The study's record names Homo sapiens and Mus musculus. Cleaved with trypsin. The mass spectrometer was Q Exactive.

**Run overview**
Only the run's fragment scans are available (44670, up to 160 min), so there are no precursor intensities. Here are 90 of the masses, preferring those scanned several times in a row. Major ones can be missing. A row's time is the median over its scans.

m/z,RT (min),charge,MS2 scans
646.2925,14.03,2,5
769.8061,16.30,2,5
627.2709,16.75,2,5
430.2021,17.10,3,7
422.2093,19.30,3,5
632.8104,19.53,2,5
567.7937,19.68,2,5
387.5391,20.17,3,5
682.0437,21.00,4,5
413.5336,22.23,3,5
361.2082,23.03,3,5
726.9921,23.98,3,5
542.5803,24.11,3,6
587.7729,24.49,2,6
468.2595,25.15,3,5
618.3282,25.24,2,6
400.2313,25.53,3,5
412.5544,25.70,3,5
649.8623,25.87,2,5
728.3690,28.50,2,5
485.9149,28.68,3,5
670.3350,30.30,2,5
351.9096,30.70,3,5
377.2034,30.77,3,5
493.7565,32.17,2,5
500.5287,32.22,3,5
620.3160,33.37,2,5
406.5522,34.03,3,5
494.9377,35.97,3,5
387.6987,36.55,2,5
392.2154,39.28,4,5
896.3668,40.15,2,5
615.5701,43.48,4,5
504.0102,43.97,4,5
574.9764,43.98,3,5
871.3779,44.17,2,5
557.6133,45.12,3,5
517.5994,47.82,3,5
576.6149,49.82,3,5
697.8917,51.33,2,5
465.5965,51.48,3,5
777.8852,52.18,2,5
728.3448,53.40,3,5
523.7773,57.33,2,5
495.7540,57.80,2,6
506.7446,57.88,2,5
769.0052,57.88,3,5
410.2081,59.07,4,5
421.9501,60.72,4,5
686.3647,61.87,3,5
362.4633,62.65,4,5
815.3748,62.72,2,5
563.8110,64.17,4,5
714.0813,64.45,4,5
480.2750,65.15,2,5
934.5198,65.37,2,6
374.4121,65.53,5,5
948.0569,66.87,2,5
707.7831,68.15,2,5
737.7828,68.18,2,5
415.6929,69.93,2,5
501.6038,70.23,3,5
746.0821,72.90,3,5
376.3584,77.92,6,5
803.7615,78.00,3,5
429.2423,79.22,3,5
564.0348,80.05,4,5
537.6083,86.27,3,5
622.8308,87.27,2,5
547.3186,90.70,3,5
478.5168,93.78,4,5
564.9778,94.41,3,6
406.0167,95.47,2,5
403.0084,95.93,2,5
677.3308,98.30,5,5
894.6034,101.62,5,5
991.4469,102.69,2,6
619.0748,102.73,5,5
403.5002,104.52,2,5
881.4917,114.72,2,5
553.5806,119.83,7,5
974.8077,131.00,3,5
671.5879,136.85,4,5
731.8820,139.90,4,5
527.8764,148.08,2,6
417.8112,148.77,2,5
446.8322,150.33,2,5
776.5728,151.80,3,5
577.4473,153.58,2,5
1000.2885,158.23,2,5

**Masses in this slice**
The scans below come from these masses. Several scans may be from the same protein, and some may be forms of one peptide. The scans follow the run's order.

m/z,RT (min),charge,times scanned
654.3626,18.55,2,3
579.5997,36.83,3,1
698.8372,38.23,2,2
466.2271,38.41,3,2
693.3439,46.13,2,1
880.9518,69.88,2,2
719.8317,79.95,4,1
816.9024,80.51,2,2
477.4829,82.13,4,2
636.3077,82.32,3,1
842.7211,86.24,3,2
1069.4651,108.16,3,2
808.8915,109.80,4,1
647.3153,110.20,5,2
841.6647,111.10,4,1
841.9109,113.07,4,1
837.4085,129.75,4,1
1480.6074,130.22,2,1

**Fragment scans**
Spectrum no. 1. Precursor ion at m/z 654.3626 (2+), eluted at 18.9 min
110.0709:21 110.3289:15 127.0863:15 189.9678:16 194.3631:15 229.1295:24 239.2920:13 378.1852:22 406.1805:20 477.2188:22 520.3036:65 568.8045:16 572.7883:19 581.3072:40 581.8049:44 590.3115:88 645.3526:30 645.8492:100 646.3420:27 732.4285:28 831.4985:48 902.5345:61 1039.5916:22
Marked peaks: 732.4285: y6; 831.4985: y7 +V; 902.5345: y8 +A; 1039.5916: y9 +H; 520.3036: y9^2+; 406.1805: b4; 477.2188: b5 +A; 581.3072: b11^2+; 568.8045: y10-NH3^2+; 572.7883: b11-NH3^2+; 127.0863: a2; 378.1852: a4; 645.3526: precursor-H2O^2+; 645.8492: precursor-NH3^2+; 110.0709: imm. H; 581.8049: b11^2+ isotope
First choice: GPNHAVVSRKDK [very likely]
Source protein: Serotransferrin (TF, Q29443, Bos taurus), a common contaminant

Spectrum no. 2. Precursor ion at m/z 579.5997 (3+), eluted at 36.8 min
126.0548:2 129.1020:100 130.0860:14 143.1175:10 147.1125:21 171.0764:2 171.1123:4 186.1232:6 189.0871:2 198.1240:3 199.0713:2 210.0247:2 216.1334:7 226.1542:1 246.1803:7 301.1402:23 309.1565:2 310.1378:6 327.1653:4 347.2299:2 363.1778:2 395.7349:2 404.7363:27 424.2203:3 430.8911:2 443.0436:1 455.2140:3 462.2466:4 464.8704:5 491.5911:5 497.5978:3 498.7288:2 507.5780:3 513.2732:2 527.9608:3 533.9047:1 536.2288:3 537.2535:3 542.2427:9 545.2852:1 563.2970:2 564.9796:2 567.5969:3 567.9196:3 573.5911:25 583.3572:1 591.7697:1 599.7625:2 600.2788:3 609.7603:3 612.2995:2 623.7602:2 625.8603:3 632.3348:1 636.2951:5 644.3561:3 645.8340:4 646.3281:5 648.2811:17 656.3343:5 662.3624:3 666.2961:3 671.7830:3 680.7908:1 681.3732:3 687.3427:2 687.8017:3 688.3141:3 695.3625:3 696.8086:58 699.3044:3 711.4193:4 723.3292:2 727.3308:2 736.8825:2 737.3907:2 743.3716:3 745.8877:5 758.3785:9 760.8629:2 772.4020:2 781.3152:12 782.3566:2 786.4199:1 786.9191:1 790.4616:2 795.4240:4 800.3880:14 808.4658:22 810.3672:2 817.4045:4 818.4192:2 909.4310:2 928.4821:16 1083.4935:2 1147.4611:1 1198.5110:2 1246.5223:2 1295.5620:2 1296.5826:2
Marked peaks: 147.1125: y1 +K; 246.1803: y2 +V; 537.2535: y4 +C(+57.02)M; 666.2961: y5 +E; 781.3152: y6 +D; 909.4310: y7 +K; 455.2140: y7^2+; 498.7288: y8^2+ +S; 1083.4935: y9 +S; 542.2427: y9^2+; 1198.5110: y10 +D; 599.7625: y10^2+; 1295.5620: y11 +P; 648.2811: y11^2+; 696.8086: y12^2+ +P; 760.8629: y13^2+ +K; 507.5780: y13^3+; 680.7908: b12^2+; 129.1020: y1-H2O; 130.0860: y1-NH3; 687.8017: y12-H2O^2+; 199.0713: b2-H2O; 327.1653: b3-H2O; 424.2203: b4-H2O; 636.2951: b6-H2O; 723.3292: b7-H2O; 810.3672: b8-H2O; 591.7697: b11-H2O^2+; 671.7830: b12-H2O^2+; 189.0871: a2; 573.5911: precursor-H2O^3+; 310.1378: internal-PPD; 612.2995: internal-PPDSSK
First choice: ESKPPDSSKDEC(+57.02)MVK [near certain]
Source protein: Serotransferrin (TF, Q29443, Bos taurus), a common contaminant
Another precursor seems to contribute: AVAREESGKPGAHVTVK (3+), giving 171.1123: b2; 347.2299: y3; 583.3572: y5; 656.3343: b6; 711.4193: y7; 743.3716: b7; 800.3880: b8; 808.4658: y8; 928.4821: b9

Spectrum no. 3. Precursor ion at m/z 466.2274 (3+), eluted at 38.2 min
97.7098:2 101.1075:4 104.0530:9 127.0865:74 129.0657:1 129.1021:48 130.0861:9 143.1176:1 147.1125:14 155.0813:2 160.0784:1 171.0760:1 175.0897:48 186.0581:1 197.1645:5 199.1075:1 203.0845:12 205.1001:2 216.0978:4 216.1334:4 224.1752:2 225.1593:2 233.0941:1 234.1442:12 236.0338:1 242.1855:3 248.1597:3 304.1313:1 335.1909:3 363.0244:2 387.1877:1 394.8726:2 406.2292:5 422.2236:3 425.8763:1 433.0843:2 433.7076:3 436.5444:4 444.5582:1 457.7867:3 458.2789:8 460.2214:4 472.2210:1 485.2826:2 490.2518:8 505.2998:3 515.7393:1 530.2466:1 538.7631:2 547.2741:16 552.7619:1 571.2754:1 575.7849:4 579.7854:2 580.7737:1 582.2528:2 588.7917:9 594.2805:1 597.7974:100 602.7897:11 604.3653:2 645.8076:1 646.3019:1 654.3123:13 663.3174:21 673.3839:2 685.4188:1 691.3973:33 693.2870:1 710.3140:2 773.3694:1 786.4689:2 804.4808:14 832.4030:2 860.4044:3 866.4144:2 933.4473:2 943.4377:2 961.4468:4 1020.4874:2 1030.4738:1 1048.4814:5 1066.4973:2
Marked peaks: 147.1125: y1 +K; 234.1442: y2 +S; 335.1909: y3 +T; 422.2236: y4 +S; 582.2528: y5 +C(+57.02); 710.3140: y6 +Q; 866.4144: y7 +R; 433.7076: y7^2+; 490.2518: y8^2+ +L; 547.2741: y9^2+ +N; 597.7974: y10^2+ +T; 663.3174: y11^2+ +M; 203.0845: b2 +AM; 304.1313: b3 +T; 129.1021: y1-H2O; 130.0861: y1-NH3; 216.1334: y2-H2O; 693.2870: y6-NH3; 538.7631: y9-NH3^2+; 588.7917: y10-H2O^2+; 654.3123: y11-H2O^2+; 175.0897: a2; 460.2214: precursor-H2O^3+; 205.1001: internal-MT-CO; 216.0978: internal-TN; 233.0941: internal-MT; 485.2826: internal-TNLR; 101.1075: imm. K; 104.0530: imm. M
First choice: AMTNLRQC(+57.02)STSK [near certain]
Source protein: Serotransferrin (TF, Q29443, Bos taurus), a common contaminant
Another precursor seems to contribute: KISVVSATK (2+), giving 242.1855: b2; 248.1597: y2; 406.2292: y4; 505.2998: y5; 604.3653: y6; 685.4188: b7; 691.3973: y7; 786.4689: b8; 804.4808: y8

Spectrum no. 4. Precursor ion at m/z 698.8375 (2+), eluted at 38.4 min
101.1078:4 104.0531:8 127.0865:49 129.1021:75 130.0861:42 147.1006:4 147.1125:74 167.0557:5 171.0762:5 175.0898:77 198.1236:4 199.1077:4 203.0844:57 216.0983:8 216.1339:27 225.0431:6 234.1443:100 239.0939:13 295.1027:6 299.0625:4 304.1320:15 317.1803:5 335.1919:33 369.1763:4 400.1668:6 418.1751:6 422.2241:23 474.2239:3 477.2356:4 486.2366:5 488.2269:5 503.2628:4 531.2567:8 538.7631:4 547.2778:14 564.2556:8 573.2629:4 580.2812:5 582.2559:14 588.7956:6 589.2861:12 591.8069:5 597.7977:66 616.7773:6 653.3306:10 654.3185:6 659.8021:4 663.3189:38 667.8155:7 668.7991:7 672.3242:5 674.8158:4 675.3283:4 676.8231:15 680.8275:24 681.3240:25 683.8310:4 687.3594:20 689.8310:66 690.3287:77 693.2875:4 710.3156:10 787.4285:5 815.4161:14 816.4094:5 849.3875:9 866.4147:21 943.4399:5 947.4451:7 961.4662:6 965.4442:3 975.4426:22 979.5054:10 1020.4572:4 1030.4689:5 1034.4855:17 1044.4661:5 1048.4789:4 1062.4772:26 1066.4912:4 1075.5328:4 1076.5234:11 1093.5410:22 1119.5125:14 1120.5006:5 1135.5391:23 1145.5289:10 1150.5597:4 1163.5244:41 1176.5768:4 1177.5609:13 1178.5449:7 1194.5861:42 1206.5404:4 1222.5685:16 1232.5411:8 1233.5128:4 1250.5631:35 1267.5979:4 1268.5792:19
Same neutral mass as scan 3, in a different charge state and at about the same time. The peaks in common include scan 3's y3, y4, y5, y6, y7, y9^2+, y10^2+ and y11^2+.
Marked peaks: 147.1125: y1 +K; 234.1443: y2 +S; 335.1919: y3 +T; 422.2241: y4 +S; 582.2559: y5 +C(+57.02); 710.3156: y6 +Q; 866.4147: y7 +R; 979.5054: y8 +L; 1093.5410: y9 +N; 547.2778: y9^2+; 1194.5861: y10 +T; 597.7977: y10^2+; 663.3189: y11^2+ +M; 203.0844: b2 +AM; 304.1320: b3 +T; 418.1751: b4 +N; 531.2567: b5 +L; 687.3594: b6 +R; 815.4161: b7 +Q; 975.4426: b8 +C(+57.02); 488.2269: b8^2+; 1062.4772: b9 +S; 1163.5244: b10 +T; 1250.5631: b11 +S; 129.1021: y1-H2O; 130.0861: y1-NH3; 216.1339: y2-H2O; 317.1803: y3-H2O; 693.2875: y6-NH3; 849.3875: y7-NH3; 1075.5328: y9-H2O; 1076.5234: y9-NH3; 538.7631: y9-NH3^2+; 1176.5768: y10-H2O; 1177.5609: y10-NH3; 588.7956: y10-H2O^2+; 589.2861: y10-NH3^2+; 654.3185: y11-H2O^2+; 400.1668: b4-H2O; 1044.4661: b9-H2O; 1145.5289: b10-H2O; 573.2629: b10-H2O^2+; 1232.5411: b11-H2O; 616.7773: b11-H2O^2+; 175.0898: a2; 503.2628: a5; 787.4285: a7; 1034.4855: a9; 1135.5391: a10; 1222.5685: a11; 689.8310: precursor-H2O^2+; 690.3287: precursor-NH3^2+; 216.0983: internal-TN; 101.1078: imm. K; 104.0531: imm. M
First choice: AMTNLRQC(+57.02)STSK [near certain]
Source protein: Serotransferrin (TF, Q29443, Bos taurus), a common contaminant

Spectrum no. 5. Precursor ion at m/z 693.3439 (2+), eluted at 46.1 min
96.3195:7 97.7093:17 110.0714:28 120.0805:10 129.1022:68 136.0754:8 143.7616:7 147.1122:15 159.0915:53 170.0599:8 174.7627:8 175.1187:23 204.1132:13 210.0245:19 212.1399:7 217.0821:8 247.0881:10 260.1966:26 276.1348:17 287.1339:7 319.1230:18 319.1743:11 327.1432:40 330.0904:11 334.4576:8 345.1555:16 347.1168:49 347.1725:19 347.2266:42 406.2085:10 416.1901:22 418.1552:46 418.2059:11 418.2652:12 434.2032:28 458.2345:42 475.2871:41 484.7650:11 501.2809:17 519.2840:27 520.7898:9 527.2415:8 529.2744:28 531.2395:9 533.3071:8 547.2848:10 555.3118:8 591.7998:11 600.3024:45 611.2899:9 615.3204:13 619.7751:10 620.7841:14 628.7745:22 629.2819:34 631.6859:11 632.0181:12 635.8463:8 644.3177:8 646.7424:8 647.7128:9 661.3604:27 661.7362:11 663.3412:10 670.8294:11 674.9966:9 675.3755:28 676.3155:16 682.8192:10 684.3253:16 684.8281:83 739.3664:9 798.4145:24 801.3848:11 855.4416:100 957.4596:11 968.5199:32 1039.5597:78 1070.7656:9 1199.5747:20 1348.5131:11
Marked peaks: 147.1122: y1 +K; 533.3071: y4 +ERT; 661.3604: y5 +Q; 798.4145: y6 +H; 855.4416: y7 +G; 968.5199: y8 +I; 484.7650: y8^2+; 1039.5597: y9 +A; 1199.5747: y10 +C(+57.02); 600.3024: y10^2+; 347.1168: b2 +WC(+57.02); 418.1552: b3 +A; 531.2395: b4 +I; 129.1022: y1-H2O; 611.2899: b10-H2O^2+; 319.1230: a2; 684.3253: precursor-H2O^2+; 684.8281: precursor-NH3^2+; 345.1555: internal-C(+57.02)AI; 110.0714: imm. H; 159.0915: imm. W
First choice: WC(+57.02)AIGHQERTK [near certain]
Source protein: Serotransferrin (TF, Q29443, Bos taurus), a common contaminant

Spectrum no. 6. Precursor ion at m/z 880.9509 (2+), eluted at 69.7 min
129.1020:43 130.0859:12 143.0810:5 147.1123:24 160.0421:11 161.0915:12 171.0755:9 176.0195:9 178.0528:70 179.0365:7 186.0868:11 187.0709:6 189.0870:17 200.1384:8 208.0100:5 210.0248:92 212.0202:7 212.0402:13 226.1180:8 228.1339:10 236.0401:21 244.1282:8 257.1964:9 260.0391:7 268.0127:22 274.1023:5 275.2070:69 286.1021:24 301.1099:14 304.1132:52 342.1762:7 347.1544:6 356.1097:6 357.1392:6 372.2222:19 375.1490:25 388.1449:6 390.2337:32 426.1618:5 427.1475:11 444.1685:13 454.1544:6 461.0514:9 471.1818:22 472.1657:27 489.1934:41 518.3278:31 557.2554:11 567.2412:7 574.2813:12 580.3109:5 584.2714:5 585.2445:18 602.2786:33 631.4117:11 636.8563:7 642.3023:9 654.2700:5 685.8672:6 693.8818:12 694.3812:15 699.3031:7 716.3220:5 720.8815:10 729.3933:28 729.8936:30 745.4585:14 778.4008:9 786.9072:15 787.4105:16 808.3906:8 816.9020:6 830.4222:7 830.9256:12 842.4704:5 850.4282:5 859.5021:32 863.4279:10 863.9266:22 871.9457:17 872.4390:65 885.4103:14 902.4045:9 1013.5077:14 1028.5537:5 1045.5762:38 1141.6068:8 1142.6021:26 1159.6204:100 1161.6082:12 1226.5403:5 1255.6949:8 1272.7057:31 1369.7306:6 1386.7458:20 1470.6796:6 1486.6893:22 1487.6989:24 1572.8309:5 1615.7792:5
Marked peaks: 147.1123: y1 +K; 275.2070: y2 +K; 390.2337: y3 +D; 518.3278: y4 +K; 631.4117: y5 +L; 745.4585: y6 +N; 859.5021: y7 +N; 1045.5762: y8 +W; 1159.6204: y9 +N; 580.3109: y9^2+; 1272.7057: y10 +I; 636.8563: y10^2+; 1386.7458: y11 +N; 693.8818: y11^2+; 729.3933: y12^2+ +A; 786.9072: y13^2+ +D; 830.4222: y14^2+ +S; 189.0870: b2 +TS; 304.1132: b3 +D; 375.1490: b4 +A; 489.1934: b5 +N; 602.2786: b6 +I; 716.3220: b7 +N; 902.4045: b8 +W; 1486.6893: b13; 129.1020: y1-H2O; 130.0859: y1-NH3; 257.1964: y2-H2O; 372.2222: y3-H2O; 842.4704: y7-NH3; 1028.5537: y8-NH3; 1141.6068: y9-H2O; 1142.6021: y9-NH3; 1369.7306: y11-NH3; 720.8815: y12-NH3^2+; 778.4008: y13-NH3^2+; 171.0755: b2-H2O; 286.1021: b3-H2O; 357.1392: b4-H2O; 471.1818: b5-H2O; 472.1657: b5-NH3; 584.2714: b6-H2O; 585.2445: b6-NH3; 1226.5403: b11-NH3; 161.0915: a2; 347.1544: a4; 574.2813: a6; 871.9457: precursor-H2O^2+; 872.4390: precursor-NH3^2+; 186.0868: internal-AN; 187.0709: internal-DA; 200.1384: internal-NI-CO; 228.1339: internal-NI; 244.1282: internal-KD; 274.1023: internal-SDA; 342.1762: internal-NIN; 388.1449: internal-SDAN; 694.3812: y11^2+ isotope; 729.8936: y12^2+ isotope; 787.4105: y13^2+ isotope; 830.9256: y14^2+ isotope; 1487.6989: b13 isotope
First choice: TSDANINWNNLKDKK [near certain]
Source protein: Serotransferrin (TF, Q29443, Bos taurus), a common contaminant

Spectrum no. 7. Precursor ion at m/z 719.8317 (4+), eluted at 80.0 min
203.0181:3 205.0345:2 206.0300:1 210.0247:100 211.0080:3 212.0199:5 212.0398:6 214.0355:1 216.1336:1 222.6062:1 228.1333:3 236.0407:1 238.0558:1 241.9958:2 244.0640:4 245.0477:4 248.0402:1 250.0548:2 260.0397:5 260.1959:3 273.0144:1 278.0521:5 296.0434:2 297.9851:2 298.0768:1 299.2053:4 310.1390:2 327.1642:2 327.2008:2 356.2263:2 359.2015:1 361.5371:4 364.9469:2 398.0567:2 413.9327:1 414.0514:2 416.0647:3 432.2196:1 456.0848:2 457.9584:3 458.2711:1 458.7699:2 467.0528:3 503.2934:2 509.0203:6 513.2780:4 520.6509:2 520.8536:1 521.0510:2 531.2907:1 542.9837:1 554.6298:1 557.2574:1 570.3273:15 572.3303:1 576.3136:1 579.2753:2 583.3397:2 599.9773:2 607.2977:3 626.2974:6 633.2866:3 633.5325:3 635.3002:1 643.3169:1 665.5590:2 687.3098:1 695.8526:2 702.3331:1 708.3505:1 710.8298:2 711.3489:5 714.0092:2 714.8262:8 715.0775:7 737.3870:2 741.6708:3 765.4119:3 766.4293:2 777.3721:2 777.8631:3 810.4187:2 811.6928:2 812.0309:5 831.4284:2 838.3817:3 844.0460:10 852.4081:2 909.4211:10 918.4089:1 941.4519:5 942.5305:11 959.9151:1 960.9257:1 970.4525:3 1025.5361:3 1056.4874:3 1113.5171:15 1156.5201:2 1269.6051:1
Marked peaks: 432.2196: y3 +QER; 626.2974: y5 +GH; 810.4187: y7 +AI; 970.4525: y8 +C(+57.02); 1156.5201: y9 +W; 959.9151: y15^2+; 811.6928: y20^3+; 844.0460: y21^3+ +P; 633.2866: y21^4+; 327.1642: b3-H2O; 714.8262: precursor-H2O^4+; 715.0775: precursor-NH3^4+; 633.5325: y21^4+ isotope; 812.0309: y20^3+ isotope
First choice: ESKPPDSSKDEC(+57.02)MVKWC(+57.02)AIGHQER as its M+2 isotope [very likely]
Source protein: Serotransferrin (TF, Q29443, Bos taurus), a common contaminant

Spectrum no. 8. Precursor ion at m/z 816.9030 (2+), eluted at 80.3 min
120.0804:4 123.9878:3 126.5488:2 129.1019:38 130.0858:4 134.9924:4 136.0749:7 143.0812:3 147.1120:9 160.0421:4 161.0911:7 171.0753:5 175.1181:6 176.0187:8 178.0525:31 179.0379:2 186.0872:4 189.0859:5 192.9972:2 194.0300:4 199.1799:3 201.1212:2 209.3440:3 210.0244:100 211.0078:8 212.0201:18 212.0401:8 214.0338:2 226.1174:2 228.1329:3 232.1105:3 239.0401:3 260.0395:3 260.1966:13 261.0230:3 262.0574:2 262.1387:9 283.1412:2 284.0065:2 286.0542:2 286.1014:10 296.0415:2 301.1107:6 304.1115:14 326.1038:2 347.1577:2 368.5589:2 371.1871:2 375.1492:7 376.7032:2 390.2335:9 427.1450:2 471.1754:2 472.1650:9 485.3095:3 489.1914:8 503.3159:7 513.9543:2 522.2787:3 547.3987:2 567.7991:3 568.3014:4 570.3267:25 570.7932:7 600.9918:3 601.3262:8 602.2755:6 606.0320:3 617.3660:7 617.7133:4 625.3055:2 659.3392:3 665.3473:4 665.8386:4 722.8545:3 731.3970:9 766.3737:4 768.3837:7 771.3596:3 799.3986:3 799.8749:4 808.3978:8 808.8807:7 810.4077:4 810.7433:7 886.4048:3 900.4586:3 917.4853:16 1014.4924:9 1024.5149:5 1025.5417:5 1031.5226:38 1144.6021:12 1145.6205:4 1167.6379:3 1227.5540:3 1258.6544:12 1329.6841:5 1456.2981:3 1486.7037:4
Compared with scan 6, this peptide measures about 128.10 Da lighter. The peaks in common include that scan's b2, b3, b4, b5, b6 and y1. Shifted by that mass: that scan's y3 to 262.1387 (y2 here), y4 to 390.2335 (y3 here), y5 to 503.3159 (y4 here), y6 to 617.3660 (y5 here), y7 to 731.3970 (y6 here).
Marked peaks: 147.1120: y1 +K; 262.1387: y2 +D; 390.2335: y3 +K; 503.3159: y4 +L; 617.3660: y5 +N; 731.3970: y6 +N; 917.4853: y7 +W; 1031.5226: y8 +N; 1144.6021: y9 +I; 1258.6544: y10 +N; 1329.6841: y11 +A; 665.3473: y11^2+; 722.8545: y12^2+ +D; 766.3737: y13^2+ +S; 189.0859: b2 +TS; 304.1115: b3 +D; 375.1492: b4 +A; 489.1914: b5 +N; 602.2755: b6 +I; 129.1019: y1-H2O; 130.0858: y1-NH3; 485.3095: y4-H2O; 900.4586: y7-NH3; 1014.4924: y8-NH3; 171.0753: b2-H2O; 286.1014: b3-H2O; 471.1754: b5-H2O; 472.1650: b5-NH3; 161.0911: a2; 301.1107: internal-DAN
First choice: TSDANINWNNLKDK [near certain]
Source protein: Serotransferrin (TF, Q29443, Bos taurus), a common contaminant

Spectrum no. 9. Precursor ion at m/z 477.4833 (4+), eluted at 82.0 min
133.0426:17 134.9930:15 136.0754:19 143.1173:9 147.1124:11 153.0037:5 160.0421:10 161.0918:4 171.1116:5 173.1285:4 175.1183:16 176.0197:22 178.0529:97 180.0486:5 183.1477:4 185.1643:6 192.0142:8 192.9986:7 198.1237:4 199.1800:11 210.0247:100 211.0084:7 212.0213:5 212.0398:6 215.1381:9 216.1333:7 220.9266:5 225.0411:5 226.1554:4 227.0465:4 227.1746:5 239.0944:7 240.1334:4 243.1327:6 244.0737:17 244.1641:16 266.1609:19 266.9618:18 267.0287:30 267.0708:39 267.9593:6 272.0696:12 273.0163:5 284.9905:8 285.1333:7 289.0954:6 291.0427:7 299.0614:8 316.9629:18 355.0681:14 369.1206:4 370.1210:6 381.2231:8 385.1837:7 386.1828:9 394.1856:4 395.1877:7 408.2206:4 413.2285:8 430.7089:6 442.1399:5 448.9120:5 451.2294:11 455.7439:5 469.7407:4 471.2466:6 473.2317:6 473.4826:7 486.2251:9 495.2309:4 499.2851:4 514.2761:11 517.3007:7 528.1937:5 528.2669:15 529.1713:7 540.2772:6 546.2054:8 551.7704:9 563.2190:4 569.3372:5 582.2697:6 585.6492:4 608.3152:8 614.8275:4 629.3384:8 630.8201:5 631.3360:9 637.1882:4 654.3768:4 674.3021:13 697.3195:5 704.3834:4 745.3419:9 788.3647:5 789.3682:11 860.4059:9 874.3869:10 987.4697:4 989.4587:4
Marked peaks: 244.1641: y2 +KP; 381.2231: y3 +H; 629.3384: y5 +TF; 789.3682: y6 +C(+57.02); 395.1877: y6^2+; 860.4059: y7 +A; 430.7089: y7^2+; 989.4587: y8 +E; 495.2309: y8^2+; 551.7704: y9^2+ +L; 608.3152: y10^2+ +L; 540.2772: y14^3+; 289.0954: b2 +QC(+57.02); 226.1554: y2-H2O; 386.1828: y6-H2O^2+; 486.2251: y8-H2O^2+; 272.0696: b2-NH3; 788.3647: b7-NH3; 394.1856: b7-H2O^2+; 451.2294: b8-NH3^2+; 473.2317: precursor-NH3^4+; 133.0426: imm. C(cam); 473.4826: precursor-NH3^4+ isotope
First choice: QC(+57.02)STSKLLEAC(+57.02)TFHKP [near certain]
Source protein: Serotransferrin (TF, Q29443, Bos taurus), a common contaminant

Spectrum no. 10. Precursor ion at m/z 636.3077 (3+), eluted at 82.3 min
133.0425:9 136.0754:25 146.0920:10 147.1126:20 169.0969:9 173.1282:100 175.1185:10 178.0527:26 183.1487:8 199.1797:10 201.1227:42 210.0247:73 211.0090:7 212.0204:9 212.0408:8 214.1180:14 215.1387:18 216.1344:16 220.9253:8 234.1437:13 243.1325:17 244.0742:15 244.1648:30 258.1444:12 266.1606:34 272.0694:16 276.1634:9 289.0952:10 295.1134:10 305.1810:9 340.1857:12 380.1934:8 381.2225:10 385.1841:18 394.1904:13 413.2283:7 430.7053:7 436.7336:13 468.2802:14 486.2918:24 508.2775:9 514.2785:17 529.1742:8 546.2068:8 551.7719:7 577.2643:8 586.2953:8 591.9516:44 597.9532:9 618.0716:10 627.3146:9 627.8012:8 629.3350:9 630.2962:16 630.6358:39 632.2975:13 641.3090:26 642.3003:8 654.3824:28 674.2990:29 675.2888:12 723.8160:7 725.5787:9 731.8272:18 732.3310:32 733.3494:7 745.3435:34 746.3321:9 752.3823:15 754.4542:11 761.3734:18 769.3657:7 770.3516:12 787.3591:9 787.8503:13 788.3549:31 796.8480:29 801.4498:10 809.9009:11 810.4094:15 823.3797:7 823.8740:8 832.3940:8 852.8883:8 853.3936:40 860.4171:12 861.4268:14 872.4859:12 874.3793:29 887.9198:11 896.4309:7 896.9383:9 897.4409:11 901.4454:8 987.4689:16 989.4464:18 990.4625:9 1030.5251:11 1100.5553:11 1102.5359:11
Same neutral mass as scan 9, in a different charge state and at about the same time. The peaks in common include that scan's b2, y2, y3, y5, y7, y7^2+, y8 and y9^2+.
Marked peaks: 244.1648: y2 +KP; 381.2225: y3 +H; 629.3350: y5 +TF; 860.4171: y7 +AC(+57.02); 430.7053: y7^2+; 989.4464: y8 +E; 1102.5359: y9 +L; 551.7719: y9^2+; 809.9009: y14^2+; 289.0952: b2 +QC(+57.02); 832.3940: b14^2+; 896.4309: b15^2+ +K; 272.0694: b2-NH3; 546.2068: b5-H2O; 674.2990: b6-H2O; 675.2888: b6-NH3; 788.3549: b7-NH3; 394.1904: b7-H2O^2+; 901.4454: b8-NH3; 1100.5553: b10-H2O; 823.3797: b14-H2O^2+; 823.8740: b14-NH3^2+; 887.9198: b15-NH3^2+; 630.2962: precursor-H2O^3+; 630.6358: precursor-NH3^3+; 413.2283: internal-FHK; 514.2785: internal-TFHK; 133.0425: imm. C(cam); 810.4094: y14^2+ isotope; 896.9383: b15^2+ isotope; 897.4409: b15^2+ 2nd isotope
First choice: QC(+57.02)STSKLLEAC(+57.02)TFHKP [near certain]
Source protein: Serotransferrin (TF, Q29443, Bos taurus), a common contaminant

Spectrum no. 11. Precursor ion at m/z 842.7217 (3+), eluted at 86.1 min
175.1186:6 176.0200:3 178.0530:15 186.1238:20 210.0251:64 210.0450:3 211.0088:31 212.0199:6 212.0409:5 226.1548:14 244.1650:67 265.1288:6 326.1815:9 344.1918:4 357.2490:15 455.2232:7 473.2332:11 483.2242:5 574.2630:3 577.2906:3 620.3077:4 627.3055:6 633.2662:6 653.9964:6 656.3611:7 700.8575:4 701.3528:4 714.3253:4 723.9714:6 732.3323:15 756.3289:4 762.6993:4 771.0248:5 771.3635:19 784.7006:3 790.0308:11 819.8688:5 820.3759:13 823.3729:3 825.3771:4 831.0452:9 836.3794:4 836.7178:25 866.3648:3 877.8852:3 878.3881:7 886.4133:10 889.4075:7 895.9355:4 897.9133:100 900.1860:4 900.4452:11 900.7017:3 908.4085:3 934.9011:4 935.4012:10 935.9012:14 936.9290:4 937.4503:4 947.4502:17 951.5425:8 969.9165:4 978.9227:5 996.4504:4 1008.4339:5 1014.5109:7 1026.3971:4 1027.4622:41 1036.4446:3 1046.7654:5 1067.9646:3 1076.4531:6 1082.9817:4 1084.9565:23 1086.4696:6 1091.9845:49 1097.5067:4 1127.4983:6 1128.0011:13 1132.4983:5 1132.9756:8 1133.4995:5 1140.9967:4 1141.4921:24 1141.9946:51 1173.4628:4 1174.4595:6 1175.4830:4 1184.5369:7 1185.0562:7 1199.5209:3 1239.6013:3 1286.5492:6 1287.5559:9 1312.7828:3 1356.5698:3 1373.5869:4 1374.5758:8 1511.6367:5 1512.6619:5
Marked peaks: 175.1186: y1 +R; 1097.5067: y9; 627.3055: y10^2+ +R; 897.9133: y15^2+; 947.4502: y16^2+ +V; 1027.4622: y17^2+ +C(+57.02); 1091.9845: y18^2+ +E; 771.0248: y19^3+ +K; 1184.5369: y20^2+ +G; 790.0308: y20^3+; 344.1918: b4; 473.2332: b5 +E; 633.2662: b6 +C(+57.02); 732.3323: b7 +V; 878.3881: b15^2+; 889.4075: y15-NH3^2+; 1082.9817: y18-H2O^2+; 326.1815: b4-H2O; 455.2232: b5-H2O; 714.3253: b7-H2O; 836.7178: precursor-H2O^3+
First choice: GTGKEC(+57.02)VPNSNERYYGYTGAFR [very likely]
Source protein: Serotransferrin (TF, Q29443, Bos taurus), a common contaminant

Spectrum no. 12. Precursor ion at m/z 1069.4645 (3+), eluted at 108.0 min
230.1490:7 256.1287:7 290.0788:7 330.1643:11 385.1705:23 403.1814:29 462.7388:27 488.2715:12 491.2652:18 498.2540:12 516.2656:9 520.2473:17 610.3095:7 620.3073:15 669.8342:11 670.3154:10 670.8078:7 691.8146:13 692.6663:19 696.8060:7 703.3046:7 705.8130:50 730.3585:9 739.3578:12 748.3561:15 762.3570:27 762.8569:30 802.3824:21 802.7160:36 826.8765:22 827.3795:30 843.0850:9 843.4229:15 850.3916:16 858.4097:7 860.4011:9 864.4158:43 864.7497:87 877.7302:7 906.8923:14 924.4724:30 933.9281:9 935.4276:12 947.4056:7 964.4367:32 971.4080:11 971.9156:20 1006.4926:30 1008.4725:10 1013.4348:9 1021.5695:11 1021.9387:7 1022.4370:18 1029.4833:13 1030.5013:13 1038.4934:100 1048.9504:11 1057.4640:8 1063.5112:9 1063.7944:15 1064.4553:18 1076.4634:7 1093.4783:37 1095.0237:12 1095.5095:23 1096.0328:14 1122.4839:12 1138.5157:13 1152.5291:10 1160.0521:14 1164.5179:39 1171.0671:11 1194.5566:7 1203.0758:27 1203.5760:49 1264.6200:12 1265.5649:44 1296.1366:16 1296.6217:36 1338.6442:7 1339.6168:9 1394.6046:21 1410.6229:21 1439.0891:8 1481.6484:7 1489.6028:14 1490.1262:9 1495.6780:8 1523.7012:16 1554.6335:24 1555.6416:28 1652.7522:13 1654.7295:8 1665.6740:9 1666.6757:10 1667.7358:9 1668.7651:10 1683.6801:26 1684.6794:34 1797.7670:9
Marked peaks: 491.2652: y4; 620.3073: y5 +E; 850.3916: y7 +TE; 964.4367: y8 +N; 1093.4783: y9 +E; 1164.5179: y10 +A; 1265.5649: y11 +T; 1394.6046: y12 +E; 1554.6335: y13 +C(+57.02); 1683.6801: y14 +E; 230.1490: b2 +TK; 1138.5157: b9; 1410.6229: b13; 705.8130: b13^2+; 1523.7012: b14 +I; 762.3570: b14^2+; 1652.7522: b15 +E; 826.8765: b15^2+; 906.8923: b16^2+ +C(+57.02); 971.4080: b17^2+ +E; 1021.9387: b18^2+ +T; 1057.4640: b19^2+ +A; 947.4056: y8-NH3; 1076.4634: y9-NH3; 1665.6740: y14-H2O; 1666.6757: y14-NH3; 696.8060: b13-H2O^2+; 1013.4348: b18-NH3^2+; 1048.9504: b19-NH3^2+; 1063.7944: precursor-NH3^3+; 762.8569: b14^2+ isotope; 827.3795: b15^2+ isotope; 971.9156: b17^2+ isotope; 1555.6416: y13 isotope; 1684.6794: y14 isotope
First choice: TKC(+57.02)DRWSGFSGGAIEC(+57.02)ETAENTEEC(+57.02)IAK [very likely]
Source protein: Serotransferrin (TF, Q29443, Bos taurus), a common contaminant

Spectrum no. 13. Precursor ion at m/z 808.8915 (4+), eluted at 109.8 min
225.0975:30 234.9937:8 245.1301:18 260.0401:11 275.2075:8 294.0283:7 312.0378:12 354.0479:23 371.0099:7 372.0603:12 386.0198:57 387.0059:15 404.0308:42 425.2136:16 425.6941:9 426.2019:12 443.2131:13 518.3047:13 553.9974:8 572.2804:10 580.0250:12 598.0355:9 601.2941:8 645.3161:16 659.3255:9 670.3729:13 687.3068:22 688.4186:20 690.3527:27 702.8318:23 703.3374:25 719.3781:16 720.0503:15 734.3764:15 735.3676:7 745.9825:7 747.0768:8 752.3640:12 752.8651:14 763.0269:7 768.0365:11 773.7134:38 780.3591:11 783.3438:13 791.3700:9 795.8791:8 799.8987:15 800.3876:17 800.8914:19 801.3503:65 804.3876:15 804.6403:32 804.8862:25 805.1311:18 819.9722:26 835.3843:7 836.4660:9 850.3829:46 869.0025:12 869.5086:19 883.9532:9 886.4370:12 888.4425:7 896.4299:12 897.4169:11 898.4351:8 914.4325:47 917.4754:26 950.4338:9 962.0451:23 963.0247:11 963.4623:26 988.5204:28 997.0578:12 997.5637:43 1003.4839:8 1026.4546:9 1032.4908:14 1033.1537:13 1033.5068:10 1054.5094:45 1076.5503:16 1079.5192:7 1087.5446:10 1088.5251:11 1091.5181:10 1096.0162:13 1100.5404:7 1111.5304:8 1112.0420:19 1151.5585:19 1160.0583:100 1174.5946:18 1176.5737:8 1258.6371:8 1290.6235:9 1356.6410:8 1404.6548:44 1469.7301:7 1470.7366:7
Marked peaks: 518.3047: y4; 690.3527: y6 +GD; 850.3829: y7 +C(+57.02); 425.6941: y7^2+; 963.4623: y8 +L; 1076.5503: y9 +L; 883.9532: y14^2+; 1054.5094: y17^2+ +PED; 703.3374: y17^3+; 1111.5304: y18^2+ +N; 1160.0583: y19^2+ +P; 773.7134: y19^3+; 1404.6548: y23^2+; 1003.4839: y25^3+ +TV; 752.8651: y25^4+; 1032.4908: y26^3+ +S; 225.0975: b2 +HS; 425.2136: b4 +TV; 572.2804: b5 +F; 687.3068: b6 +D; 801.3503: b7 +N; 914.4325: b8 +L; 1151.5585: y19-NH3^2+; 783.3438: b7-H2O; 896.4299: b8-H2O; 897.4169: b8-NH3; 886.4370: a8; 804.3876: precursor-H2O^4+; 804.6403: precursor-NH3^4+; 804.8862: precursor-NH3^4+ isotope; 805.1311: precursor-NH3^4+ 2nd isotope
First choice: HSTVFDNLPNPEDRKNYELLC(+57.02)GDNTRK [near certain]
Source protein: Serotransferrin (TF, Q29443, Bos taurus), a common contaminant

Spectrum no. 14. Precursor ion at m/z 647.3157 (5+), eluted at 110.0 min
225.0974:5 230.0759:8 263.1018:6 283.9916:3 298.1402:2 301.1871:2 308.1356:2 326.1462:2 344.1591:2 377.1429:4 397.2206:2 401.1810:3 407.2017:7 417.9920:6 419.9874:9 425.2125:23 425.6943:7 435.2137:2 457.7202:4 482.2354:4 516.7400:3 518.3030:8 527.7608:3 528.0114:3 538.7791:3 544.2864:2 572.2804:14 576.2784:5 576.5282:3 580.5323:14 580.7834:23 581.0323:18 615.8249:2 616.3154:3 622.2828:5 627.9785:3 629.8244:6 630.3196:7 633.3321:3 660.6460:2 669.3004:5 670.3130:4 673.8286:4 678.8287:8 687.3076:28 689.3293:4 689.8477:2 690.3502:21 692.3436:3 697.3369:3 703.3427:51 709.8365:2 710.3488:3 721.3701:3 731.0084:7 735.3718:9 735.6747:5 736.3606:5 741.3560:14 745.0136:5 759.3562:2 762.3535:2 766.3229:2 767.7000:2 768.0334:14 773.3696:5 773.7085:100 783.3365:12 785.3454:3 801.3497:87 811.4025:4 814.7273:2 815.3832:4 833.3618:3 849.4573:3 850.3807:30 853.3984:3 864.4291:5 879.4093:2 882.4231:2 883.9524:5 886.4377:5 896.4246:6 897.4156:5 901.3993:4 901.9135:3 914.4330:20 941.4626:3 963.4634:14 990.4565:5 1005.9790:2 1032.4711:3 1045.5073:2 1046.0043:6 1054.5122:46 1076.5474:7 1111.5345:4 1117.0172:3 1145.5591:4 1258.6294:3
Same neutral mass as scan 13, in a different charge state and at about the same time. Recurring here: scan 13's y7^2+, y8, y9, y14^2+, y17^2+, y17^3+, y18^2+ and y19^3+.
Marked peaks: 518.3030: y4; 633.3321: y5 +D; 690.3502: y6 +G; 850.3807: y7 +C(+57.02); 425.6943: y7^2+; 963.4634: y8 +L; 482.2354: y8^2+; 1076.5474: y9 +L; 538.7791: y9^2+; 883.9524: y14^2+; 941.4626: y15^2+ +D; 627.9785: y15^3+; 1005.9790: y16^2+ +E; 1054.5122: y17^2+ +P; 703.3427: y17^3+; 1111.5345: y18^2+ +N; 741.3560: y18^3+; 773.7085: y19^3+ +P; 811.4025: y20^3+ +L; 225.0974: b2 +HS; 326.1462: b3 +T; 425.2125: b4 +V; 572.2804: b5 +F; 687.3076: b6 +D; 344.1591: b6^2+; 801.3497: b7 +N; 401.1810: b7^2+; 914.4330: b8 +L; 457.7202: b8^2+; 833.3618: y7-NH3; 1045.5073: y17-H2O^2+; 1046.0043: y17-NH3^2+; 308.1356: b3-H2O; 407.2017: b4-H2O; 669.3004: b6-H2O; 783.3365: b7-H2O; 896.4246: b8-H2O; 897.4156: b8-NH3; 397.2206: a4; 544.2864: a5; 886.4377: a8; 230.0759: internal-DN; 263.1018: internal-FD; 377.1429: internal-FDN
First choice: HSTVFDNLPNPEDRKNYELLC(+57.02)GDNTRK [near certain]
Source protein: Serotransferrin (TF, Q29443, Bos taurus), a common contaminant

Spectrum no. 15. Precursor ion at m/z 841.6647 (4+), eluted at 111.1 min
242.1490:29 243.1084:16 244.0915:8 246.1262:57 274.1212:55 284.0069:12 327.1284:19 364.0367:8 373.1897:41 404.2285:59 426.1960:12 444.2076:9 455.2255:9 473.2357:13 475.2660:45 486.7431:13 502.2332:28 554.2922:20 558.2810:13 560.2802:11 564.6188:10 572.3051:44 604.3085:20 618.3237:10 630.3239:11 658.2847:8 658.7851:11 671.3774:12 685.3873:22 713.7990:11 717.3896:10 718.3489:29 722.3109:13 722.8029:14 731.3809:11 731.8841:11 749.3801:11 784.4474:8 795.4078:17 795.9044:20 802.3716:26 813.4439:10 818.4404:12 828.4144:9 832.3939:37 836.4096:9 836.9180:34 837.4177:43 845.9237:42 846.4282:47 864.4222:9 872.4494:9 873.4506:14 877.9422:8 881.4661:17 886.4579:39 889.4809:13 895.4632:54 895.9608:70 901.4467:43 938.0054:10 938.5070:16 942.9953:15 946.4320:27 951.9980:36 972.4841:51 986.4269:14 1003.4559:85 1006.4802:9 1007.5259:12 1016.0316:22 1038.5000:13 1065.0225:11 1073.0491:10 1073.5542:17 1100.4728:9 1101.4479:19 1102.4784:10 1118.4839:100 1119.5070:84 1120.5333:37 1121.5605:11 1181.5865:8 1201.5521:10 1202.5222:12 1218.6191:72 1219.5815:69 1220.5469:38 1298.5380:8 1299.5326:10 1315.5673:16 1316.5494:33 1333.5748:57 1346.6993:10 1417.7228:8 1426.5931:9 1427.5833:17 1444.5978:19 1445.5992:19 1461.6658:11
Marked peaks: 404.2285: y3 +WAK; 475.2660: y4 +A; 604.3085: y5 +E; 718.3489: y6 +N; 832.3939: y7 +N; 946.4320: y8 +N; 1003.4559: y9 +G; 1118.4839: y10 +D; 1333.5748: y12 +NT; 274.1212: b2 +C(+57.02)L; 373.1897: b3 +V; 502.2332: b4 +E; 630.3239: b5 +K; 802.3716: b7 +GD; 901.4467: b8 +V; 972.4841: b9 +A; 486.7431: b9^2+; 560.2802: b10^2+ +F; 1218.6191: b11 +V; 1346.6993: b12 +K; 731.3809: b13^2+ +D; 795.4078: b14^2+ +Q; 845.9237: b15^2+ +T; 895.4632: b16^2+ +V; 951.9980: b17^2+ +I; 1016.0316: b18^2+ +Q; 1073.0491: b19^2+ +N; 749.3801: b20^3+ +T; 986.4269: y9-NH3; 1100.4728: y10-H2O; 1101.4479: y10-NH3; 1202.5222: y11-NH3; 1315.5673: y12-H2O; 1316.5494: y12-NH3; 658.2847: y12-H2O^2+; 658.7851: y12-NH3^2+; 1444.5978: y13-NH3; 722.3109: y13-H2O^2+; 722.8029: y13-NH3^2+; 836.9180: b15-H2O^2+; 886.4579: b16-H2O^2+; 942.9953: b17-H2O^2+; 1007.5259: b18-NH3^2+; 246.1262: a2; 873.4506: a8; 242.1490: internal-IQ; 243.1084: internal-QN; 244.0915: internal-DQ; 444.2076: internal-DQTV; 473.2357: internal-KDQT; 731.8841: b13^2+ isotope; 795.9044: b14^2+ isotope; 837.4177: b15-H2O^2+ isotope; 846.4282: b15^2+ isotope; 895.9608: b16^2+ isotope; 1073.5542: b19^2+ isotope; 1445.5992: y13-NH3 isotope
First choice: C(+57.02)LVEKGDVAFVKDQTVIQNTDGNNNEAWAK [near certain]
Source protein: Serotransferrin (TF, Q29443, Bos taurus), a common contaminant

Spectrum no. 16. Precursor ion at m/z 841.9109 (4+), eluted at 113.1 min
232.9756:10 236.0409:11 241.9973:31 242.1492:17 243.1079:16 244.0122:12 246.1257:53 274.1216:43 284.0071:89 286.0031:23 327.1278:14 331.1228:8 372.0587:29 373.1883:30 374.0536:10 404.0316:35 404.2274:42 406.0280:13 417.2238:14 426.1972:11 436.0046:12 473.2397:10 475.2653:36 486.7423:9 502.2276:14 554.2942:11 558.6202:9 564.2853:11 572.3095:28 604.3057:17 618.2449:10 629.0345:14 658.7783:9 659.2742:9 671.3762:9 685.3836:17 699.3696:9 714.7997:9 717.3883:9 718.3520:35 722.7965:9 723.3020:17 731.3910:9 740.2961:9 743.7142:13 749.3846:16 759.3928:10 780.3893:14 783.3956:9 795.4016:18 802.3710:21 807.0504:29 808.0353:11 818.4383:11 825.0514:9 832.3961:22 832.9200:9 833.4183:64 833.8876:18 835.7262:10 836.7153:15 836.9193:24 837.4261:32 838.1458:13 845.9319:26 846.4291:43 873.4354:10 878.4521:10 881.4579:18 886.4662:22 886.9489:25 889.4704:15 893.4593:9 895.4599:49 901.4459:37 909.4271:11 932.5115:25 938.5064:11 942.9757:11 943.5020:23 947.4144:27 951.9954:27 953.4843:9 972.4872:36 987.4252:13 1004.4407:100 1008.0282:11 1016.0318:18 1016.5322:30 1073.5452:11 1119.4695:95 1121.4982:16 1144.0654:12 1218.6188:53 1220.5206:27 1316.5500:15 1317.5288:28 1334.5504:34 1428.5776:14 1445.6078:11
Relative to scan 15, the neutral mass is about 0.98 Da heavier. The peaks in common include that scan's b17^2+, b18^2+, b20^3+, y3, y4, y5, y6 and y7. Moved by the same mass: that scan's y8 to 947.4144, y9 to 1004.4407, y10 to 1119.4695, y12 to 1334.5504.
Marked peaks: 404.2274: y3 +WAK; 475.2653: y4 +A; 604.3057: y5 +E; 718.3520: y6 +N; 832.3961: y7 +N; 947.4144: y8 +N(+0.98); 1004.4407: y9 +G; 1119.4695: y10 +D; 1220.5206: y11 +T; 1334.5504: y12 +N; 274.1216: b2 +C(+57.02)L; 373.1883: b3 +V; 502.2276: b4 +E; 802.3710: b7 +KGD; 901.4459: b8 +V; 972.4872: b9 +A; 486.7423: b9^2+; 1218.6188: b11 +FV; 795.4016: b14^2+ +KDQ; 845.9319: b15^2+ +T; 564.2853: b15^3+; 895.4599: b16^2+ +V; 951.9954: b17^2+ +I; 1016.0318: b18^2+ +Q; 749.3846: b20^3+ +NT; 987.4252: y9-NH3; 1316.5500: y12-H2O; 1317.5288: y12-NH3; 658.7783: y12-H2O^2+; 659.2742: y12-NH3^2+; 1445.6078: y13-NH3; 722.7965: y13-H2O^2+; 723.3020: y13-NH3^2+; 836.9193: b15-H2O^2+; 837.4261: b15-NH3^2+; 886.4662: b16-H2O^2+; 886.9489: b16-NH3^2+; 943.5020: b17-NH3^2+; 246.1257: a2; 242.1492: internal-IQ; 243.1079: internal-QN; 331.1228: internal-NTD; 846.4291: b15^2+ isotope; 1016.5322: b18^2+ isotope
First choice: C(+57.02)LVEKGDVAFVKDQTVIQNTDGN(+0.98)NNEAWAK [likely]; alternatively C(+57.02)LVEKGDVAFVKDQTVIQNTDGNN(+0.98)NEAWAK [long shot]
The doubt is over which residue is modified.
Source protein: Serotransferrin (TF, Q29443, Bos taurus), a common contaminant

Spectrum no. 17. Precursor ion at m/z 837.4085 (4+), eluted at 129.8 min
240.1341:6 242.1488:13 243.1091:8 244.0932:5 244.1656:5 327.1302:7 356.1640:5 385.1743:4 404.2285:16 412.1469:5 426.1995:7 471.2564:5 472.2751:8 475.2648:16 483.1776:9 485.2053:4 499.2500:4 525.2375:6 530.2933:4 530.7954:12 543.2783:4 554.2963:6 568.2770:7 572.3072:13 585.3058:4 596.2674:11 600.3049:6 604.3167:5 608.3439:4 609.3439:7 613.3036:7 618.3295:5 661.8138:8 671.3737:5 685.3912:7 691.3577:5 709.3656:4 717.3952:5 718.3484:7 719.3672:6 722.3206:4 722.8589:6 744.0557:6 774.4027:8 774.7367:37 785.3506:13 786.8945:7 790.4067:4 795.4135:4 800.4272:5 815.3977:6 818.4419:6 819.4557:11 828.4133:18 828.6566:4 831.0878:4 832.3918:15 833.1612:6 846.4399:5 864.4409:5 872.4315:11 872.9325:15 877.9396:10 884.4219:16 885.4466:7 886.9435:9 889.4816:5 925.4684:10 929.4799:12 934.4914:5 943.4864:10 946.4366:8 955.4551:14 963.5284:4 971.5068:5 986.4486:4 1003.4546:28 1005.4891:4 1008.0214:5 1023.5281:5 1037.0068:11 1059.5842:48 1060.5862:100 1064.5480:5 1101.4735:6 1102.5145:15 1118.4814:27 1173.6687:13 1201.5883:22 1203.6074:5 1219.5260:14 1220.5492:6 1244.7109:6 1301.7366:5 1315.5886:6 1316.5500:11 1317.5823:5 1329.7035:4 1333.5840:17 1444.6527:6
Against scan 15, this peptide measures about 17.02 Da lighter. The peaks in common include scan 15's y4, y5, y6, y7, y8, y9, y10 and y12. Moved by the same mass: that scan's b3 to 356.1640, b4 to 485.2053, b5 to 613.3036, b7 to 785.3506, b8 to 884.4219.
Marked peaks: 404.2285: y3 +WAK; 475.2648: y4 +A; 604.3167: y5 +E; 718.3484: y6 +N; 832.3918: y7 +N; 946.4366: y8 +N; 1003.4546: y9 +G; 1118.4814: y10 +D; 1219.5260: y11 +T; 1333.5840: y12 +N; 356.1640: b3 +C(+39.99)LV; 485.2053: b4 +E; 613.3036: b5 +K; 785.3506: b7 +GD; 884.4219: b8 +V; 955.4551: b9 +A; 1102.5145: b10 +F; 1201.5883: b11 +V; 1329.7035: b12 +K; 722.8589: b13^2+ +D; 786.8945: b14^2+ +Q; 886.9435: b16^2+ +TV; 943.4864: b17^2+ +I; 1064.5480: b19^2+ +QN; 1101.4735: y10-NH3; 1316.5500: y12-NH3; 722.3206: y13-H2O^2+; 596.2674: b5-NH3; 828.4133: b15-H2O^2+; 877.9396: b16-H2O^2+; 934.4914: b17-H2O^2+; 585.3058: a5; 833.1612: precursor-NH3^4+; 471.2564: internal-VKDQ
First choice: C(+39.99)LVEKGDVAFVKDQTVIQNTDGNNNEAWAK [likely]
Source protein: Serotransferrin (TF, Q29443, Bos taurus), a common contaminant, if the peptide is right

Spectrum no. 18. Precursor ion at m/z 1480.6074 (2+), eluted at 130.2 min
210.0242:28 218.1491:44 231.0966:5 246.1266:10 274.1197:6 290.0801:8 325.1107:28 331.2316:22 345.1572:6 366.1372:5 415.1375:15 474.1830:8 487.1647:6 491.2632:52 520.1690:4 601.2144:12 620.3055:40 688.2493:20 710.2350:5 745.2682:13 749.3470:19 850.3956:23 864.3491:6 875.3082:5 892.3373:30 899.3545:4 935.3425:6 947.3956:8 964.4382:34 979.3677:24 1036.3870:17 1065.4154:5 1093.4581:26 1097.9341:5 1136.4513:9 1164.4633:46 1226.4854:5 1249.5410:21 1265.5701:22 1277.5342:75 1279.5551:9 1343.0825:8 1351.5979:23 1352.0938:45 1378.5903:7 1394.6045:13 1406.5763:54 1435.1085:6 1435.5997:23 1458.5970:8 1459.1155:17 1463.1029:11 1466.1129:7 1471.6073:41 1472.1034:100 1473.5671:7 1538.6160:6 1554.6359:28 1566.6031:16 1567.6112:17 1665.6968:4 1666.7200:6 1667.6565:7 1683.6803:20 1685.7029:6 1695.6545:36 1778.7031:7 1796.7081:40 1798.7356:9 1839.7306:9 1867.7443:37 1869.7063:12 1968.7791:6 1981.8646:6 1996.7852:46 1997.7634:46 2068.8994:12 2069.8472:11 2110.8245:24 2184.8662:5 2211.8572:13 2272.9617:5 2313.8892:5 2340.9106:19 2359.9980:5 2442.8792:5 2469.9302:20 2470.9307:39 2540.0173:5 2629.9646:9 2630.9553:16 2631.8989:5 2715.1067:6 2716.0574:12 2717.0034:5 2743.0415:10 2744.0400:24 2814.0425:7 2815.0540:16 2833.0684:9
Compared with scan 12, the neutral mass is about 246.17 Da lighter. The peaks in common include scan 12's y4, y5, y7, y8, y11, y12, y13 and y14. Moved by the same mass: scan 12's b9 to 892.3373 (b7 here), b13 to 1164.4633 (b11 here), b14 to 1277.5342 (b12 here), b15 to 1406.5763 (b13 here).
Marked peaks: 218.1491: y2 +AK; 331.2316: y3 +I; 491.2632: y4 +C(+57.02); 620.3055: y5 +E; 749.3470: y6 +E; 850.3956: y7 +T; 964.4382: y8 +N; 1265.5701: y11 +TAE; 1394.6045: y12 +E; 1554.6359: y13 +C(+57.02); 1683.6803: y14 +E; 1981.8646: y18; 2068.8994: y19 +S; 2272.9617: y21 +GF; 2359.9980: y22 +S; 1351.5979: y24^2+ +RW; 415.1375: b3 +C(+39.99)DR; 601.2144: b4 +W; 688.2493: b5 +S; 745.2682: b6 +G; 892.3373: b7 +F; 979.3677: b8 +S; 1036.3870: b9 +G; 1164.4633: b11 +GA; 1277.5342: b12 +I; 1406.5763: b13 +E; 1566.6031: b14 +C(+57.02); 1695.6545: b15 +E; 1796.7081: b16 +T; 1867.7443: b17 +A; 1996.7852: b18 +E; 2110.8245: b19 +N; 2211.8572: b20 +T; 2340.9106: b21 +E; 2469.9302: b22 +E; 2629.9646: b23 +C(+57.02); 2743.0415: b24 +I; 1343.0825: y24-NH3^2+; 875.3082: b7-NH3; 1778.7031: b16-H2O; 1097.9341: b20-NH3^2+; 1226.4854: b22-H2O^2+; 864.3491: a7; 1136.4513: a11; 1249.5410: a12; 1538.6160: a14; 1667.6565: a15; 1839.7306: a17; 1968.7791: a18; 1471.6073: precursor-H2O^2+; 1472.1034: precursor-NH3^2+; 231.0966: internal-ET; 274.1197: internal-WS; 290.0801: internal-EC(+57.02); 345.1572: internal-C(+57.02)IA; 474.1830: internal-ENTE; 520.1690: internal-EC(+57.02)ET; 1352.0938: y24^2+ isotope; 1567.6112: b14 isotope; 2470.9307: b22 isotope; 2630.9553: b23 isotope; 2744.0400: b24 isotope
First choice: C(+39.99)DRWSGFSGGAIEC(+57.02)ETAENTEEC(+57.02)IAK [likely]
Source protein: Serotransferrin (TF, Q29443, Bos taurus), a common contaminant, if the peptide is right

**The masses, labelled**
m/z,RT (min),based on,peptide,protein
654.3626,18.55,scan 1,GPNHAVVSRKDK,"TF of Bos taurus, a contaminant"
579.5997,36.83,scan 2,ESKPPDSSKDEC(+57.02)MVK,"TF of Bos taurus, a contaminant"
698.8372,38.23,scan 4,AMTNLRQC(+57.02)STSK,"TF of Bos taurus, a contaminant"
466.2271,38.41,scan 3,AMTNLRQC(+57.02)STSK,"TF of Bos taurus, a contaminant"
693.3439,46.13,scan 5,WC(+57.02)AIGHQERTK,"TF of Bos taurus, a contaminant"
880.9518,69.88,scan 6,TSDANINWNNLKDKK,"TF of Bos taurus, a contaminant"
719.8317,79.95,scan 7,ESKPPDSSKDEC(+57.02)MVKWC(+57.02)AIGHQER as its M+2 isotope,"TF of Bos taurus, a contaminant"
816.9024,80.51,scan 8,TSDANINWNNLKDK,"TF of Bos taurus, a contaminant"
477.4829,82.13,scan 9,QC(+57.02)STSKLLEAC(+57.02)TFHKP,"TF of Bos taurus, a contaminant"
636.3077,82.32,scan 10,QC(+57.02)STSKLLEAC(+57.02)TFHKP,"TF of Bos taurus, a contaminant"
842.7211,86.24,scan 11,GTGKEC(+57.02)VPNSNERYYGYTGAFR,"TF of Bos taurus, a contaminant"
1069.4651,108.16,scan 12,TKC(+57.02)DRWSGFSGGAIEC(+57.02)ETAENTEEC(+57.02)IAK,"TF of Bos taurus, a contaminant"
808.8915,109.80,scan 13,HSTVFDNLPNPEDRKNYELLC(+57.02)GDNTRK,"TF of Bos taurus, a contaminant"
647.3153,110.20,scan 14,HSTVFDNLPNPEDRKNYELLC(+57.02)GDNTRK,"TF of Bos taurus, a contaminant"
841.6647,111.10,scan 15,C(+57.02)LVEKGDVAFVKDQTVIQNTDGNNNEAWAK,"TF of Bos taurus, a contaminant"
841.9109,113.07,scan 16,C(+57.02)LVEKGDVAFVKDQTVIQNTDGN(+0.98)NNEAWAK (site uncertain),"TF of Bos taurus, a contaminant"
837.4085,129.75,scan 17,C(+39.99)LVEKGDVAFVKDQTVIQNTDGNNNEAWAK (uncertain),"TF of Bos taurus, a contaminant, if the peptide is right"
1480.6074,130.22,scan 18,C(+39.99)DRWSGFSGGAIEC(+57.02)ETAENTEEC(+57.02)IAK (uncertain),"TF of Bos taurus, a contaminant, if the peptide is right"

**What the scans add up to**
- Scans 1, 2, 3, 4, 5, 6, 7, 8, 9, 10, 11, 12, 13, 14, 15 and 16: 12 peptides of Serotransferrin (TF, Q29443, Bos taurus), a common contaminant. These scans cover residues 230-256, 351-402, 457-471, 527-578, 608-619 and 683-704 of its 704 residues. Scans 17 and 18 may belong here too.